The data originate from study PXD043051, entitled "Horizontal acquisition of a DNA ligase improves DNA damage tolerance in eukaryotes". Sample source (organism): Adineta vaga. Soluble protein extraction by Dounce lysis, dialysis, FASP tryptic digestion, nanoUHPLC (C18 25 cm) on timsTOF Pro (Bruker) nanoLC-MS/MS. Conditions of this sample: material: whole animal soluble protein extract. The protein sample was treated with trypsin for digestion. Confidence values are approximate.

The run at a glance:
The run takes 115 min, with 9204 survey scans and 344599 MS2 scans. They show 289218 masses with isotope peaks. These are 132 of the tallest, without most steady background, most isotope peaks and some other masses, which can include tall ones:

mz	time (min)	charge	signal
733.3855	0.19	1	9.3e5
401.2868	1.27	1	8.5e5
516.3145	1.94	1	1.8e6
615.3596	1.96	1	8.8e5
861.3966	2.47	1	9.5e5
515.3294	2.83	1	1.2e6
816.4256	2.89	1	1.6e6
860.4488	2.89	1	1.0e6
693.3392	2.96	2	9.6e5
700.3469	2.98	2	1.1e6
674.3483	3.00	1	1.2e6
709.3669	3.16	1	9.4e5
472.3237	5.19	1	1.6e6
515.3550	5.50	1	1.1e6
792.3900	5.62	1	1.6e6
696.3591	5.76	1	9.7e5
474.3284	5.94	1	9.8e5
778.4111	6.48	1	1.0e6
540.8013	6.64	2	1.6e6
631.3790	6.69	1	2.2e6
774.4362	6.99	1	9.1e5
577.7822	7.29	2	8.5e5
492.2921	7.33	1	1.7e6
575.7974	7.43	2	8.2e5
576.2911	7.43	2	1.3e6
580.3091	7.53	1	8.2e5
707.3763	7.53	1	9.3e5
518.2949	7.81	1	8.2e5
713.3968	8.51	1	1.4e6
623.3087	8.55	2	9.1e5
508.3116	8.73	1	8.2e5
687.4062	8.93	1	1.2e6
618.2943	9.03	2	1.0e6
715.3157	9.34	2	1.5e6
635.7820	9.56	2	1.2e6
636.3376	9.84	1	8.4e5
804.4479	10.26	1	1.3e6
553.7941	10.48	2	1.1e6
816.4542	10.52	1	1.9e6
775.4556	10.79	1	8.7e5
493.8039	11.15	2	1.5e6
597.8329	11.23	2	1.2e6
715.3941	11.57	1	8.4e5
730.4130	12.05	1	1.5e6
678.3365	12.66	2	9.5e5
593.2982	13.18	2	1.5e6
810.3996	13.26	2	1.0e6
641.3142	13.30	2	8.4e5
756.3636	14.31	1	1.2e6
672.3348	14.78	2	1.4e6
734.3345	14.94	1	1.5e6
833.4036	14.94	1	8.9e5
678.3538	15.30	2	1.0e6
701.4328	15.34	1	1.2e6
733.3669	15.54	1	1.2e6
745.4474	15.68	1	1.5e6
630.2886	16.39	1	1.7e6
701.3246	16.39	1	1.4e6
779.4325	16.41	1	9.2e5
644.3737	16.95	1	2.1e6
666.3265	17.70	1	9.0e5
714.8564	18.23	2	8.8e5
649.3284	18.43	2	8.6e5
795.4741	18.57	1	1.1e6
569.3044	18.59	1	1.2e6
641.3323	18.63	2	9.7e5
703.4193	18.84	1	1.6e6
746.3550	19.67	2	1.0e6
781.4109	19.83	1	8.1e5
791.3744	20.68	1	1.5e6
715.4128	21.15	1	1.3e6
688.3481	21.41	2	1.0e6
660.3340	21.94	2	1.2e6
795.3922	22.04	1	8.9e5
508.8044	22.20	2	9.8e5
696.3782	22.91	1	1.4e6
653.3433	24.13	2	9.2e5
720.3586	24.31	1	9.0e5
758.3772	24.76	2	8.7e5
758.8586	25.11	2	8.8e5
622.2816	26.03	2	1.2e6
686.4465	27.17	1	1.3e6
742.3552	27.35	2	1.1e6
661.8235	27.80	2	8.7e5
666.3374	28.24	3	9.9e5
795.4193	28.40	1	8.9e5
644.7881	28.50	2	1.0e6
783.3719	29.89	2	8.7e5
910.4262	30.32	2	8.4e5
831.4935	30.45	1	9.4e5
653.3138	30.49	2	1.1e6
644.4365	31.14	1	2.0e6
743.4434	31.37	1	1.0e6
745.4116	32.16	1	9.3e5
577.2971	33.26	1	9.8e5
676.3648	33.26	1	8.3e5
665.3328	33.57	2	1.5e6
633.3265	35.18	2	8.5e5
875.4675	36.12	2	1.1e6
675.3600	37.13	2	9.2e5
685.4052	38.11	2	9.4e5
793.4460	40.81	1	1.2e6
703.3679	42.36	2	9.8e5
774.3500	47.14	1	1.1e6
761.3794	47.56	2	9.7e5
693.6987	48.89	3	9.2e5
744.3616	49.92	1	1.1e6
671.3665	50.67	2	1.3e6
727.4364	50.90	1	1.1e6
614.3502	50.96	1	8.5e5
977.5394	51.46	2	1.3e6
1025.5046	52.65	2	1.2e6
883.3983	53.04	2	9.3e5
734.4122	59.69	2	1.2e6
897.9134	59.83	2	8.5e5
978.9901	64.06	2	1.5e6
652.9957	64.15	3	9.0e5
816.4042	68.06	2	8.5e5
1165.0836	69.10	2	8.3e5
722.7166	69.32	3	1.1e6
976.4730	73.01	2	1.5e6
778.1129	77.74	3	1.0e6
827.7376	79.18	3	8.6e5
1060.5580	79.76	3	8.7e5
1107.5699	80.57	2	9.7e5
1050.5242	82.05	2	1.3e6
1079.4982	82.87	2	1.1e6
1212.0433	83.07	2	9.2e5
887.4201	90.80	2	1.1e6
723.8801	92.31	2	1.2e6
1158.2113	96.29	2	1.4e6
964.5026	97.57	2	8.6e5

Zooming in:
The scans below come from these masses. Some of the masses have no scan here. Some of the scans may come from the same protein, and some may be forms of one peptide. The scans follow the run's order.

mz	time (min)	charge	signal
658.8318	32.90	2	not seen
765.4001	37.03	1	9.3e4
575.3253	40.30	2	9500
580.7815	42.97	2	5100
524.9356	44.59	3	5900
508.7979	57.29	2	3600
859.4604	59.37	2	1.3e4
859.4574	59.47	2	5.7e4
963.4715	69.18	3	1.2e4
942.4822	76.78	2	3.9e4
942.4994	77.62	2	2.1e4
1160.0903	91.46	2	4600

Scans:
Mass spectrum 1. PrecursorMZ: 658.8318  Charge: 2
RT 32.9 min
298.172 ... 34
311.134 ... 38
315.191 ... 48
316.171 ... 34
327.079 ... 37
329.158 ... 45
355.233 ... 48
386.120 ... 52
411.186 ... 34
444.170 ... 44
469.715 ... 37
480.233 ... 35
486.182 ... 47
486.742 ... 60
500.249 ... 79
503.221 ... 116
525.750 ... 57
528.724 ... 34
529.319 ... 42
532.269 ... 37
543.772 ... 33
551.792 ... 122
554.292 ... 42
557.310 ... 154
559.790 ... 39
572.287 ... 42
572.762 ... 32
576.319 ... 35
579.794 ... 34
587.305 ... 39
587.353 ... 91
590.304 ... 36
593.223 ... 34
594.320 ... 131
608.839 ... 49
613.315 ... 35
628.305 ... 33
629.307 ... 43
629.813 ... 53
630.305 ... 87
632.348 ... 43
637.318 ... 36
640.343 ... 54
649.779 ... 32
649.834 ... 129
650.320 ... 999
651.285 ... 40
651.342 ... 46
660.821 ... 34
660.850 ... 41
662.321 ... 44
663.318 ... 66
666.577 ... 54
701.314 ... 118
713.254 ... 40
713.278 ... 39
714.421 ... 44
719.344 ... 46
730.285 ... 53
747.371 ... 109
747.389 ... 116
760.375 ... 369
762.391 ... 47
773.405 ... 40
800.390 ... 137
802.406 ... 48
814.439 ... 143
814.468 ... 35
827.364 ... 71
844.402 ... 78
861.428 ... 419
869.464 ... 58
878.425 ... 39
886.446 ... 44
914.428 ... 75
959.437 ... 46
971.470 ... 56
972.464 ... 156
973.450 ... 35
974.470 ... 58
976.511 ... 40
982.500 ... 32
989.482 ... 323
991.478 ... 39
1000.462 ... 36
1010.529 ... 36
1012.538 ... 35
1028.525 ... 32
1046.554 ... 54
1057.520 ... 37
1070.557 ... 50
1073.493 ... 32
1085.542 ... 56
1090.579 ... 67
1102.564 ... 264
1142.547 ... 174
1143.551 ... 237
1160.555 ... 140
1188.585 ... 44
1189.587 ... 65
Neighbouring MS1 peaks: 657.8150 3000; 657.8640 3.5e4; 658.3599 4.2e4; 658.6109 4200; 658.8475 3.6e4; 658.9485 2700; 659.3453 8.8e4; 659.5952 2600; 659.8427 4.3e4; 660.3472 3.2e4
Interpretation: RWC[+57.0215]PTVNLDR
Chance of being right: 90%
Close rivals: none
Protein: Large ribosomal subunit protein uL15 (EDS130_LOCUS2852, A0A813Q4F8, Adineta ricciae)
Peak assignments: 814.439: y7; 974.470: y8; 1160.555: y9; 503.221: b3; 701.314: b5; 800.390: b6; 914.428: b7; 1142.547: b9; 500.249: y4-NH3; 486.182: b3-NH3; 315.191: a2; 649.834: precursor-H2O(2+); 650.320: precursor-NH3(2+); 444.170: internal WC[+57.0215]P; 1143.551: b9 13C
Further peaks fit a co-eluting peptide: TLIQNC[+57.0215]GGNVIK [z=2] - 587.353: y6; 844.402: b8; 861.428: y8; 989.482: y9; 1102.564: y10

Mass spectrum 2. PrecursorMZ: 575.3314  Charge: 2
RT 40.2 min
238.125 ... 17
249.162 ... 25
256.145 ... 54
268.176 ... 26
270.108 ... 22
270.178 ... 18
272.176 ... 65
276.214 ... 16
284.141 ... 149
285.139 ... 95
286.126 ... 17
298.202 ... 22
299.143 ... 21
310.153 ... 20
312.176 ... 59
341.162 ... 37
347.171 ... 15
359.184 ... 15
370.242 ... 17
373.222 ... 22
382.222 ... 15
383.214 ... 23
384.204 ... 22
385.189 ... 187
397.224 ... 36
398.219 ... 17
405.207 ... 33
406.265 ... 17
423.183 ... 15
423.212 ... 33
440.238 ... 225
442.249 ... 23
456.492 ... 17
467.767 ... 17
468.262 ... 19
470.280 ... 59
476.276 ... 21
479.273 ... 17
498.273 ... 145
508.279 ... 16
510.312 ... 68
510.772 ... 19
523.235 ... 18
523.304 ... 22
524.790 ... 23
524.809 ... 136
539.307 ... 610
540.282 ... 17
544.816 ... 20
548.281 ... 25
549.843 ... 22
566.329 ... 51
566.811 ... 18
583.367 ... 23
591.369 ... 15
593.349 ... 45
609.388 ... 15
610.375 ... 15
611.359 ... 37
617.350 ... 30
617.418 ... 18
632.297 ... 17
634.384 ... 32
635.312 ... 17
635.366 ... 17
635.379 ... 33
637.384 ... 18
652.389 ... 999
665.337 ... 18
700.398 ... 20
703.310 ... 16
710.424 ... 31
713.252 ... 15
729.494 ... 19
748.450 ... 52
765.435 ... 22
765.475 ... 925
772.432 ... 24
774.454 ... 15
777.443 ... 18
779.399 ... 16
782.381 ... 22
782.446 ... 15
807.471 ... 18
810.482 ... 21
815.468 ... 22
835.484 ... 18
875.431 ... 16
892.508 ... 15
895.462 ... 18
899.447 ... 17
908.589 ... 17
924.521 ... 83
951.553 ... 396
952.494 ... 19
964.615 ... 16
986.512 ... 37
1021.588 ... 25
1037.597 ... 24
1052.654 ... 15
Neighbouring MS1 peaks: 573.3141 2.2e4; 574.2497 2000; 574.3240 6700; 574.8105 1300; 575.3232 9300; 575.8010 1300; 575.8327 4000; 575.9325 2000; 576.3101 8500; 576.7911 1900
Interpretation: TPWIIVGAHR
Chance of being right: 99%
Close rivals: none
Protein: Purple acid phosphatase (EDS130_LOCUS13819, A0A814F409, Adineta ricciae)
Peak assignments: 312.176: y2; 383.214: y3; 440.238: y4; 539.307: y5; 652.389: y6; 765.475: y7; 951.553: y8; 476.276: y8(2+); 524.809: y9(2+); 385.189: b3; 498.273: b4; 611.359: b5; 710.424: b6; 423.212: y4-NH3; 635.366: y6-NH3; 748.450: y7-NH3; 467.767: y8-NH3(2+); 593.349: b5-H2O; 479.273: b9-H2O(2+); 470.280: a4; 566.329: precursor-H2O(2+); 566.811: precursor-NH3(2+); 256.145: internal PW-CO; 284.141: internal PW; 397.224: internal PWI; 510.312: internal PWII

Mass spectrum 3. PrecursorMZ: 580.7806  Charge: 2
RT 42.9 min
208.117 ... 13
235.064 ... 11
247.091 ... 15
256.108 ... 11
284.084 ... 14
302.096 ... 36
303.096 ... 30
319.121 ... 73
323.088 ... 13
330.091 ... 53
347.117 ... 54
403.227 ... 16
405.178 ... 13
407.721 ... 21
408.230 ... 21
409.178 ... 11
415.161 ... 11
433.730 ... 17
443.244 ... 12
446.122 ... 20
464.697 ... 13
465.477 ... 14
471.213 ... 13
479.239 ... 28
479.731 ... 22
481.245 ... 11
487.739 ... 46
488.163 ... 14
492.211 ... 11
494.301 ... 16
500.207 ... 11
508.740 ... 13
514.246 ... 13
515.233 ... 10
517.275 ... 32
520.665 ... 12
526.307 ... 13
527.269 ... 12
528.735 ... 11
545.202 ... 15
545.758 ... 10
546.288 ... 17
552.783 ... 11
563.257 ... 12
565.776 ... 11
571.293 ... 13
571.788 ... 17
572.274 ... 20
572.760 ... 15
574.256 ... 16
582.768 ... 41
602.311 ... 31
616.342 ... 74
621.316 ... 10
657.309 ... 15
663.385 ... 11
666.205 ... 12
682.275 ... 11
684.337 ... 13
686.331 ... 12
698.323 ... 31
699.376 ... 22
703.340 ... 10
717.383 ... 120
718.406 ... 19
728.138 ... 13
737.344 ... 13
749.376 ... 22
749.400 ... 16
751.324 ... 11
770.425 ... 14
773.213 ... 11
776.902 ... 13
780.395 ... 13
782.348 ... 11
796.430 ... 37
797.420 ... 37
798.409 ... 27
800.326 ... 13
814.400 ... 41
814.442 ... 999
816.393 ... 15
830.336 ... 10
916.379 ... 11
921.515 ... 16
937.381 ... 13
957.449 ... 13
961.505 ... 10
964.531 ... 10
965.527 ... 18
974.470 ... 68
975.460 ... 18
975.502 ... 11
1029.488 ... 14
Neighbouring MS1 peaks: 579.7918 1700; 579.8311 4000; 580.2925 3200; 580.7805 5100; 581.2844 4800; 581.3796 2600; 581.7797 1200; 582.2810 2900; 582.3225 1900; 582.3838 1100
Compared with scan 1, the neutral mass is about 156.10 Da lighter. Recurring here: that scan's y7 and y8. Shifted by that mass: that scan's b3 to 347.117 (b2 here).
Interpretation: WC[+57.0215]PTVNLDR
Chance of being right: 99%
Close rivals: none
Protein: Large ribosomal subunit protein uL15 (EDS130_LOCUS2852, A0A813Q4F8, Adineta ricciae)
Peak assignments: 403.227: y3; 517.275: y4; 616.342: y5; 717.383: y6; 814.442: y7; 407.721: y7(2+); 974.470: y8; 487.739: y8(2+); 347.117: b2; 699.376: y6-H2O; 796.430: y7-H2O; 797.420: y7-NH3; 957.449: y8-NH3; 319.121: a2; 572.274: precursor-NH3(2+)

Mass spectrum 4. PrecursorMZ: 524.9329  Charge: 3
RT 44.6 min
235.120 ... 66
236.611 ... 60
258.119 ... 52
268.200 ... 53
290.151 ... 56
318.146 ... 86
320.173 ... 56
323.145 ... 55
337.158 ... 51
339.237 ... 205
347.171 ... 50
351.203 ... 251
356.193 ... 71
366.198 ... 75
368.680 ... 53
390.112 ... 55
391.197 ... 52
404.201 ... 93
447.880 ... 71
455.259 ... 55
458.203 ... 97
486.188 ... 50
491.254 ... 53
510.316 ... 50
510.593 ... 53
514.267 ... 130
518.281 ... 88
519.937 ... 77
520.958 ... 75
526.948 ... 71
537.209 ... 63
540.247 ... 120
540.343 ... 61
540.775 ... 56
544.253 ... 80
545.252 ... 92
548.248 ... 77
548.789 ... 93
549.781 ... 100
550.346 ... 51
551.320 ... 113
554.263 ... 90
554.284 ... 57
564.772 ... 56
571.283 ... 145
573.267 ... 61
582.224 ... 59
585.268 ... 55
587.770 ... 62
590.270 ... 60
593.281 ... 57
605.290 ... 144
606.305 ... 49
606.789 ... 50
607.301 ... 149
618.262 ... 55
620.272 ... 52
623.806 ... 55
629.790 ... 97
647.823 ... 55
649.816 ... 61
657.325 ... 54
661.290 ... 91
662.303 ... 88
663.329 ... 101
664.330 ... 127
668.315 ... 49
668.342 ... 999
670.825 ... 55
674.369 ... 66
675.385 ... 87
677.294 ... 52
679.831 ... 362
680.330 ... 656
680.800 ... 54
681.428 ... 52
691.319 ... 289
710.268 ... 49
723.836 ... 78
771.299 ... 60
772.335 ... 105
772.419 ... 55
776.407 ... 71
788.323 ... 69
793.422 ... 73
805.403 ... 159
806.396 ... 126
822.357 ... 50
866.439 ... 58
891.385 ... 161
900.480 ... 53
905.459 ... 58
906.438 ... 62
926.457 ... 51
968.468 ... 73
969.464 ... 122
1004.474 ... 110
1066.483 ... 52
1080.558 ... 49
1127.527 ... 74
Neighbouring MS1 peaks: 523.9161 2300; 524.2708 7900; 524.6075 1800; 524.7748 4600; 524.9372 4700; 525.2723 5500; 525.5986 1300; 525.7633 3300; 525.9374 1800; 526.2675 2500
Interpretation: TLFDKYHPGYFGK
Chance of being right: 99%
Close rivals: none
Protein: Large ribosomal subunit protein uL15 (EDS130_LOCUS2852, A0A813Q4F8, Adineta ricciae)
Peak assignments: 351.203: y3; 514.267: y4; 571.283: y5; 668.342: y6; 805.403: y7; 968.468: y8; 548.789: y9(2+); 606.305: y10(2+); 679.831: y11(2+); 491.254: y12(3+); 905.459: b7; 554.263: y5-NH3; 670.825: y11-H2O(2+); 318.146: internal PGY; 391.197: internal FDK; 544.253: internal DKYH

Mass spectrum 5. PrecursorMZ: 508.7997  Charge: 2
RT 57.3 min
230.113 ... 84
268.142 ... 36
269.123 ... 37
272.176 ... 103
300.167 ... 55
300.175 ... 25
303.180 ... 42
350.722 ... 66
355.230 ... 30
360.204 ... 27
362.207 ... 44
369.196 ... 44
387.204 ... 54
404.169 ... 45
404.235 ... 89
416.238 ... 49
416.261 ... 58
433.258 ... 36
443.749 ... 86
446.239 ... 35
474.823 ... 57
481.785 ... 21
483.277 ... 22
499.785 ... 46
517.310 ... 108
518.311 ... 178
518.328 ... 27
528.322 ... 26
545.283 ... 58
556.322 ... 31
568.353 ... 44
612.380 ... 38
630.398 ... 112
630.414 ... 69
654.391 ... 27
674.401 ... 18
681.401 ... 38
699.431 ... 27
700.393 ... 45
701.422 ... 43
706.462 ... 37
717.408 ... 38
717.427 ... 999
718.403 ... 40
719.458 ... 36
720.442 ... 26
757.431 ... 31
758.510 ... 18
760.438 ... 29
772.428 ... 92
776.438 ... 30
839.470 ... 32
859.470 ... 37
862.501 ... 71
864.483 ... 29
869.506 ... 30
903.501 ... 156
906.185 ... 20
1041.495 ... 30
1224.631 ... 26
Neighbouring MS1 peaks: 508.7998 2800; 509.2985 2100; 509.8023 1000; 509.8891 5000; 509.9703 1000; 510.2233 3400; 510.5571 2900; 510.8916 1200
Interpretation: LWSLLTQR
Chance of being right: 99%
Close rivals: none
Protein: a variant or close relative of Large ribosomal subunit protein uL15 (EDS130_LOCUS2852, A0A813Q4F8, Adineta ricciae)
Peak assignments: 303.180: y2; 517.310: y4; 630.398: y5; 717.427: y6; 903.501: y7; 300.167: b2; 387.204: b3; 612.380: y5-H2O; 700.393: y6-NH3; 443.749: y7-NH3(2+); 369.196: b3-H2O; 272.176: a2; 499.785: precursor-H2O(2+); 230.113: internal TQ

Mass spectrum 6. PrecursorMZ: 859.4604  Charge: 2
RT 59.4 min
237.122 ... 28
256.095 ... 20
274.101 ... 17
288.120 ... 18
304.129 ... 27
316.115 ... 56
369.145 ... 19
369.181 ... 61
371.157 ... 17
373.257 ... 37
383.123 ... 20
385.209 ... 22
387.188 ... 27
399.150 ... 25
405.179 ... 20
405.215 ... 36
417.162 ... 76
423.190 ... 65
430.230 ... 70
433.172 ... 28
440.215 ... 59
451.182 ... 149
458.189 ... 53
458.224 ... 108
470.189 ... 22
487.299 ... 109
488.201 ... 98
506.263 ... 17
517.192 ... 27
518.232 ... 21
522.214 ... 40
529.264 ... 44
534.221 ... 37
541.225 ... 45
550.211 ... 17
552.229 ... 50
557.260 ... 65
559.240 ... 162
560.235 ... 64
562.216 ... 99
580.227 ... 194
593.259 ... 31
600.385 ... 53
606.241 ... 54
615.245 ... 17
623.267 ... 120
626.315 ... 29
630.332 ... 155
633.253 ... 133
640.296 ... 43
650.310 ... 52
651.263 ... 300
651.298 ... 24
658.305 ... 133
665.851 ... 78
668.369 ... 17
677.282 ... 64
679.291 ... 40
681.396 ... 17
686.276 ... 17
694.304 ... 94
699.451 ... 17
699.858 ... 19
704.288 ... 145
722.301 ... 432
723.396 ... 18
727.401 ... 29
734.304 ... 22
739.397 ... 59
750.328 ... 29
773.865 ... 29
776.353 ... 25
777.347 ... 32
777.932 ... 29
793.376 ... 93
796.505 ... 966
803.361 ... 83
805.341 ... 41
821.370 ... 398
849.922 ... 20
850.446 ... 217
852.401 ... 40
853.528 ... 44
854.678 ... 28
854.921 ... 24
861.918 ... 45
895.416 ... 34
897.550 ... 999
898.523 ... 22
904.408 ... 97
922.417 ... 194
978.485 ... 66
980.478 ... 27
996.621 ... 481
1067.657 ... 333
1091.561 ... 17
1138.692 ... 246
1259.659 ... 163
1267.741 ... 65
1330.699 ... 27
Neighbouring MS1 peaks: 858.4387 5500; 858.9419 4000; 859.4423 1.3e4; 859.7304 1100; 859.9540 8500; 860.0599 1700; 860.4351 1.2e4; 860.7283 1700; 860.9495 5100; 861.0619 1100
Interpretation: YSE[+14.0157]GEAAVTPVINVVR
Chance of being right: 80%
Close rivals: none
Protein: Large ribosomal subunit protein uL15 (EDS130_LOCUS2852, A0A813Q4F8, Adineta ricciae), if the peptide is right
Peak assignments: 373.257: y3; 487.299: y4; 600.385: y5; 699.451: y6; 796.505: y7; 897.550: y8; 996.621: y9; 1067.657: y10; 1138.692: y11; 1267.741: y12; 777.932: y15(2+); 451.182: b4; 580.227: b5; 651.263: b6; 722.301: b7; 821.370: b8; 922.417: b9; 433.172: b4-H2O; 562.216: b5-H2O; 633.253: b6-H2O; 704.288: b7-H2O; 803.361: b8-H2O; 904.408: b9-H2O; 423.190: a4; 552.229: a5; 623.267: a6; 694.304: a7; 793.376: a8; 850.446: precursor-H2O(2+); 288.120: internal SE[+14.0157]G; 417.162: internal SE[+14.0157]GE

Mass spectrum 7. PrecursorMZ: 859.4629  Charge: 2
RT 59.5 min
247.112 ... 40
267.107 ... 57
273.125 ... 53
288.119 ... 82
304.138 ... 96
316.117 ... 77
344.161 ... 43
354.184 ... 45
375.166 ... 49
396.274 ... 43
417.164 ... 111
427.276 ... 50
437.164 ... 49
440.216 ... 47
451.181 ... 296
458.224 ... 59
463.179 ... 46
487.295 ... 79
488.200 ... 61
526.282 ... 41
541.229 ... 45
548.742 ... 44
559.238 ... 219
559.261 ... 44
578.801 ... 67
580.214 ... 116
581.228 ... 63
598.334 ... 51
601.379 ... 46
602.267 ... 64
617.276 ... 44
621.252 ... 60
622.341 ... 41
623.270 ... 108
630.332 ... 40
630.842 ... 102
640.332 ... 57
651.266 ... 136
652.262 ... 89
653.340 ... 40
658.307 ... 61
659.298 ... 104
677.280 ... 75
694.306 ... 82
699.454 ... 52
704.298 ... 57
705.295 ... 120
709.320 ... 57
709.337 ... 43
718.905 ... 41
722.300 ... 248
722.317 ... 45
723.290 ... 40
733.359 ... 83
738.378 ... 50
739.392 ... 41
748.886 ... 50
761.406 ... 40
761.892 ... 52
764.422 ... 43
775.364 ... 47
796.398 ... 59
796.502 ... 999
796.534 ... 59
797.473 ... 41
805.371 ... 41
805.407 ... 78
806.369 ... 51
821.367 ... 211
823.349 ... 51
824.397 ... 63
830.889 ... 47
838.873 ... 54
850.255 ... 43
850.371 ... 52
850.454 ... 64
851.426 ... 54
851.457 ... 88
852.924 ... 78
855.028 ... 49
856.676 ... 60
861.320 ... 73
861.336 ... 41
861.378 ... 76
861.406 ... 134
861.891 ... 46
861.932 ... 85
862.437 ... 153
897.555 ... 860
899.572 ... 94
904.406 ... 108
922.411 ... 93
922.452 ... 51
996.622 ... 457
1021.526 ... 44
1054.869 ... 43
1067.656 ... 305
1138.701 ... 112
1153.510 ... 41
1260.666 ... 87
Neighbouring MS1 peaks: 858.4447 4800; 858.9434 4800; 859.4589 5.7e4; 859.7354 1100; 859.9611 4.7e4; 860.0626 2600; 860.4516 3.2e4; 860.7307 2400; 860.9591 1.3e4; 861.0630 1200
Interpretation: YSE[+14.0157]GEAAVTPVINVVR
Chance of being right: 60%
Close rivals: YSEGE[+14.0157]AAVTPVINVVR (prob. 25%)
Positional isomers that this scan does not fully resolve.
Protein: Large ribosomal subunit protein uL15 (EDS130_LOCUS2852, A0A813Q4F8, Adineta ricciae)
Peak assignments (top candidate): 487.295: y4; 699.454: y6; 796.502: y7; 897.555: y8; 996.622: y9; 1067.656: y10; 1138.701: y11; 451.181: b4; 580.214: b5; 651.266: b6; 722.300: b7; 821.367: b8; 922.411: b9; 704.298: b7-H2O; 904.406: b9-H2O; 623.270: a6; 694.306: a7; 850.454: precursor-H2O(2+); 288.119: internal SE[+14.0157]G; 417.164: internal SE[+14.0157]GE

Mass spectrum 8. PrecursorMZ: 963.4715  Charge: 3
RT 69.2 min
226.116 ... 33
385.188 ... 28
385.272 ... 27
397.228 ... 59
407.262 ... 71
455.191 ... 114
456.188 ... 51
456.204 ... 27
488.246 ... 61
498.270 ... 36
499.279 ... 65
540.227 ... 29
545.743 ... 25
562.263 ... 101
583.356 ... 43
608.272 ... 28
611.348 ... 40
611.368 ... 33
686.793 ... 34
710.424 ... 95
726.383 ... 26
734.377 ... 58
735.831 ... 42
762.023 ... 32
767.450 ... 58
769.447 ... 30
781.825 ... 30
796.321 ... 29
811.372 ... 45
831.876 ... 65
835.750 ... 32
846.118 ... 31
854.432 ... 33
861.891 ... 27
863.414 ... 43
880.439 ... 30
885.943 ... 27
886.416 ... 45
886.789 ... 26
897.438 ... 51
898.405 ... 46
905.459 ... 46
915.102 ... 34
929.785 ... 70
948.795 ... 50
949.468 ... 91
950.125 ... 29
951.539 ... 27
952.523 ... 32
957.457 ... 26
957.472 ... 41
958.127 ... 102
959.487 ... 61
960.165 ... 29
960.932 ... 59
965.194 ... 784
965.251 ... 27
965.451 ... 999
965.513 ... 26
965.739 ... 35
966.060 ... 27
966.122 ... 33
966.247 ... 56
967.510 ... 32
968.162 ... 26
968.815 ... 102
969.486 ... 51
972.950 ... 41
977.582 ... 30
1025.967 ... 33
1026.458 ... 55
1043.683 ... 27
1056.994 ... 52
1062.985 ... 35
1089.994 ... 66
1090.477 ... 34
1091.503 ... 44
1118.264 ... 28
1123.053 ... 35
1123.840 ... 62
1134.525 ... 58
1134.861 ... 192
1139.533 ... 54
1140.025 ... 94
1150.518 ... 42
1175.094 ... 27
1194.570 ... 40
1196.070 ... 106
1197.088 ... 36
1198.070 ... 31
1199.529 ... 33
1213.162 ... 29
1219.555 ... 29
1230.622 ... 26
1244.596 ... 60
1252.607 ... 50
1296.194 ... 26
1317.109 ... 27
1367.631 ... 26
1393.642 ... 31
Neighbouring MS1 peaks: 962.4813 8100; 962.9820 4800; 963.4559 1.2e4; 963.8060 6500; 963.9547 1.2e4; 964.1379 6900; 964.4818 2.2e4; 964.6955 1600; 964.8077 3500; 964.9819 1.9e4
Compared with scan 2, this peptide measures about 1738.74 Da heavier. Shared peaks include that scan's b3, b4, b5 and b6.
Interpretation: TPWIIVGAHRPMYASETDEPDDFIK
Chance of being right: 90%
Close rivals: none
Protein: Purple acid phosphatase (EDS130_LOCUS13819, A0A814F409, Adineta ricciae)
Peak assignments: 407.262: y3; 734.377: y6; 863.414: y7; 1025.967: y17(2+); 1089.994: y19(2+); 1139.533: y20(2+); 1196.070: y21(2+); 1252.607: y22(2+); 897.438: y23(3+); 929.785: y24(3+); 385.188: b3; 498.270: b4; 611.348: b5; 710.424: b6; 767.450: b7; 905.459: b16(2+); 957.472: precursor-H2O(3+); 1140.025: y20(2+) 13C

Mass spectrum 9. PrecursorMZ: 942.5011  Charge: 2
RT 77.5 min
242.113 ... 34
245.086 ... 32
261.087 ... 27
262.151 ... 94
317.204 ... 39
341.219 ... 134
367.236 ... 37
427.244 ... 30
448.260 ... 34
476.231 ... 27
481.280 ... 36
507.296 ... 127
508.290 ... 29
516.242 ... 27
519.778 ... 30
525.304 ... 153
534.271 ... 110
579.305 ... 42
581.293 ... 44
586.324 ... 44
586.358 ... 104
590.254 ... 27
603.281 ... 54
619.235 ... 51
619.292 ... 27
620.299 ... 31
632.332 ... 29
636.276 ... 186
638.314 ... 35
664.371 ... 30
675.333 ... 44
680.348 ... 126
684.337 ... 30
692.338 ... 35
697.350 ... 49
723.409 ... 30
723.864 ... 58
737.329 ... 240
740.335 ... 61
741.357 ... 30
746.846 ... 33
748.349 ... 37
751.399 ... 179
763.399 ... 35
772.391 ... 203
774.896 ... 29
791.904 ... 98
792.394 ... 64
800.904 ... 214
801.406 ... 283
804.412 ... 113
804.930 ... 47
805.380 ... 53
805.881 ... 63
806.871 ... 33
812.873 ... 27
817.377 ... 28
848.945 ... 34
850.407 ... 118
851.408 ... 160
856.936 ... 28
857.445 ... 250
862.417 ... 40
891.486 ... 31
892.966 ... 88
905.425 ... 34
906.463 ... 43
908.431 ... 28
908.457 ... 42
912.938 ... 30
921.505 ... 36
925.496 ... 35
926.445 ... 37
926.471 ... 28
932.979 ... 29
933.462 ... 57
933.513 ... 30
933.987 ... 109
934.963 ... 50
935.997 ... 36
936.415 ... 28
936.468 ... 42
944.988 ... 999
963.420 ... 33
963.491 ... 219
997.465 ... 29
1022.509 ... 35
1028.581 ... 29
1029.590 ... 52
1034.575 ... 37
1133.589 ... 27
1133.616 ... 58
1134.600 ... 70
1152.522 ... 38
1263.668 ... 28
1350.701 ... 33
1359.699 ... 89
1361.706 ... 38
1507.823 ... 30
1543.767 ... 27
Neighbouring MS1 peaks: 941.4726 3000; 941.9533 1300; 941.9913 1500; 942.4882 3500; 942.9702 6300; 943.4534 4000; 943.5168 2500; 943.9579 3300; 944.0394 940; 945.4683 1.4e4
Interpretation: VALGPSPEGLLLTC[+57.0215]VDSR
Chance of being right: 75%
Close rivals: none
Peak assignments: 262.151: y2; 636.276: y5; 737.329: y6; 850.407: y7; 963.491: y8; 1133.589: y10; 1359.699: y12; 680.348: y12(2+); 723.864: y13(2+); 1543.767: y14; 772.391: y14(2+); 800.904: y15(2+); 857.445: y16(2+); 892.966: y17(2+); 341.219: b4; 525.304: b6; 751.399: b8; 921.505: b10; 1034.575: b11; 1507.823: b15; 791.904: y15-H2O(2+); 792.394: y15-NH3(2+); 848.945: y16-NH3(2+); 507.296: b6-H2O; 933.987: precursor-NH3(2+); 242.113: internal GPS; 581.293: internal PSPEGL; 801.406: y15(2+) 13C

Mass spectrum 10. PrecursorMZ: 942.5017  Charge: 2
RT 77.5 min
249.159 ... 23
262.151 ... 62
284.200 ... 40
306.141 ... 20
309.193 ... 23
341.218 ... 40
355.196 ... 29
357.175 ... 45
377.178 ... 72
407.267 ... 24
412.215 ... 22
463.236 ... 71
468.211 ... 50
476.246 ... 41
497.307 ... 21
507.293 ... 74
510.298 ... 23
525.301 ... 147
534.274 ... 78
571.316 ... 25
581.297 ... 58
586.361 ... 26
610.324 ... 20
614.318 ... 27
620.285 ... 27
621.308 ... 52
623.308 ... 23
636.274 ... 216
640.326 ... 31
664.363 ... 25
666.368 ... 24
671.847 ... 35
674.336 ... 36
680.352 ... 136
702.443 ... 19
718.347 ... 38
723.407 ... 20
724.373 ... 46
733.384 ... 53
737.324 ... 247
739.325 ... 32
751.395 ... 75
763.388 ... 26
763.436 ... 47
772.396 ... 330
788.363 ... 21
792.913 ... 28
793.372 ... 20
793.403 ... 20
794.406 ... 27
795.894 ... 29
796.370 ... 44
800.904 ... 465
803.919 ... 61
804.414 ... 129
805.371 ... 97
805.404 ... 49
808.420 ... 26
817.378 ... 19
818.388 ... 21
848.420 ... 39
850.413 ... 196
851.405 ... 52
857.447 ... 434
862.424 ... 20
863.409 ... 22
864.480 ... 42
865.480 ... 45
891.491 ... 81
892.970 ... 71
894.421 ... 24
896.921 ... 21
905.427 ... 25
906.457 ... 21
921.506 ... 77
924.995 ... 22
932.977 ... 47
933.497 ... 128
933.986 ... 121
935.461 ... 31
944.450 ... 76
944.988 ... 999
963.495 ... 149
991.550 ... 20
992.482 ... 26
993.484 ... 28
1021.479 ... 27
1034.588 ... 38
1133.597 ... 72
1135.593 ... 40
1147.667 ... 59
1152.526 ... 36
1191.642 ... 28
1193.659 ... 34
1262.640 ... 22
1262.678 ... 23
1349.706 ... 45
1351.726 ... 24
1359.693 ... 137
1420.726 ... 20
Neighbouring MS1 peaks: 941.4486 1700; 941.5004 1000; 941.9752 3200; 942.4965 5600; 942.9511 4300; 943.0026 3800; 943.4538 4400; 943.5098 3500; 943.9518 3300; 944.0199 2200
Interpretation: VALGPSPEGLLLTC[+57.0215]VDSR
Chance of being right: 75%
Close rivals: none
Peak assignments: 262.151: y2; 377.178: y3; 476.246: y4; 636.274: y5; 737.324: y6; 850.413: y7; 963.495: y8; 1133.597: y10; 1262.640: y11; 1359.693: y12; 680.352: y12(2+); 772.396: y14(2+); 800.904: y15(2+); 857.447: y16(2+); 892.970: y17(2+); 284.200: b3; 341.218: b4; 525.301: b6; 751.395: b8; 808.420: b9; 921.506: b10; 1034.588: b11; 1147.667: b12; 623.308: y11-NH3(2+); 763.388: y14-H2O(2+); 507.293: b6-H2O; 733.384: b8-H2O; 497.307: a6; 723.407: a8; 933.497: precursor-H2O(2+); 933.986: precursor-NH3(2+); 355.196: internal LGPS; 468.211: internal PSPEG; 581.297: internal PSPEGL

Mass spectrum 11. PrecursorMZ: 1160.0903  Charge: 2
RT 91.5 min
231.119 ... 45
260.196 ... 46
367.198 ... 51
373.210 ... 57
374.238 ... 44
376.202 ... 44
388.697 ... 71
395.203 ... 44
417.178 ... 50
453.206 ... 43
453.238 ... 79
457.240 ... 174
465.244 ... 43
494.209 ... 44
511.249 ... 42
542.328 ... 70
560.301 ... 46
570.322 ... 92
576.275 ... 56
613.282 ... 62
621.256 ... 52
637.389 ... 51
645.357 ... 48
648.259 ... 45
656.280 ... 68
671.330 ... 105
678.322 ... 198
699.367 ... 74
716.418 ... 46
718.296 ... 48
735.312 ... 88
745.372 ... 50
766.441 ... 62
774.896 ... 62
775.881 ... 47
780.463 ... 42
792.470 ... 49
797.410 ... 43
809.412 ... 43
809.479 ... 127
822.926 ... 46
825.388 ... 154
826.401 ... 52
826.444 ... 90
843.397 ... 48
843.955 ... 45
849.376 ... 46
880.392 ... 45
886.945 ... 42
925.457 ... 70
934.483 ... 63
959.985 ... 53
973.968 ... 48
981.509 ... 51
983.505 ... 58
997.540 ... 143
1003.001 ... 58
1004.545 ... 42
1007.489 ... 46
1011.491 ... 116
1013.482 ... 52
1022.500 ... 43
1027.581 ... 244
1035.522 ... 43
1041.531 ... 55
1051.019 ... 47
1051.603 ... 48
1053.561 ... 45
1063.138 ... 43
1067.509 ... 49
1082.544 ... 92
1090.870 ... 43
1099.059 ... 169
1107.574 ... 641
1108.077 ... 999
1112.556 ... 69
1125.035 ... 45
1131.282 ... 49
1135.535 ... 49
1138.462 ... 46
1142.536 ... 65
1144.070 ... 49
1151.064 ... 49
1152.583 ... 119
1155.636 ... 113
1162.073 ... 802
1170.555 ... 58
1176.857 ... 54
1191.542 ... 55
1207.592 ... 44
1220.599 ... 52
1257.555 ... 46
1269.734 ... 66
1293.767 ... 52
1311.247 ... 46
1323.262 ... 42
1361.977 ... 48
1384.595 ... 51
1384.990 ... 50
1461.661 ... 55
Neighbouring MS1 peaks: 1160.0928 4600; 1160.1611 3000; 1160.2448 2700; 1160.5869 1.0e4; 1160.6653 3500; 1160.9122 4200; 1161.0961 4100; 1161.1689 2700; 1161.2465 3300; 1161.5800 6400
Interpretation: no confident match

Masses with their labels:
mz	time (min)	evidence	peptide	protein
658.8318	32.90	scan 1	RWC[+57.0215]PTVNLDR	Large ribosomal subunit protein uL15 (A0A813Q4F8)
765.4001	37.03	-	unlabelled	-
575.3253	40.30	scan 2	TPWIIVGAHR	Purple acid phosphatase (A0A814F409)
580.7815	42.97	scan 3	WC[+57.0215]PTVNLDR	Large ribosomal subunit protein uL15 (A0A813Q4F8)
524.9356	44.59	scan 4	TLFDKYHPGYFGK	Large ribosomal subunit protein uL15 (A0A813Q4F8)
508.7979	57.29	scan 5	LWSLLTQR	a variant or close relative of Large ribosomal subunit protein uL15 (A0A813Q4F8)
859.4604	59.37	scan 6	YSE[+14.0157]GEAAVTPVINVVR (uncertain)	Large ribosomal subunit protein uL15 (A0A813Q4F8), if the peptide is right
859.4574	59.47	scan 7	YSE[+14.0157]GEAAVTPVINVVR (site uncertain)	Large ribosomal subunit protein uL15 (A0A813Q4F8)
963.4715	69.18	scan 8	TPWIIVGAHRPMYASETDEPDDFIK	Purple acid phosphatase (A0A814F409)
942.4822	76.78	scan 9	VALGPSPEGLLLTC[+57.0215]VDSR (uncertain)	-
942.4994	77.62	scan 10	VALGPSPEGLLLTC[+57.0215]VDSR (uncertain)	-
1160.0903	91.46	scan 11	unlabelled	-

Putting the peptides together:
- Scans 1, 3, 4, 5 and 7: 5 peptides of Large ribosomal subunit protein uL15 (EDS130_LOCUS2852, A0A813Q4F8, Adineta ricciae) or of its close relatives. Scan 6 may belong here too.
- Scans 2 and 8: 2 peptides of Purple acid phosphatase (EDS130_LOCUS13819, A0A814F409, Adineta ricciae). These scans cover residues 461-485 of its 590 residues.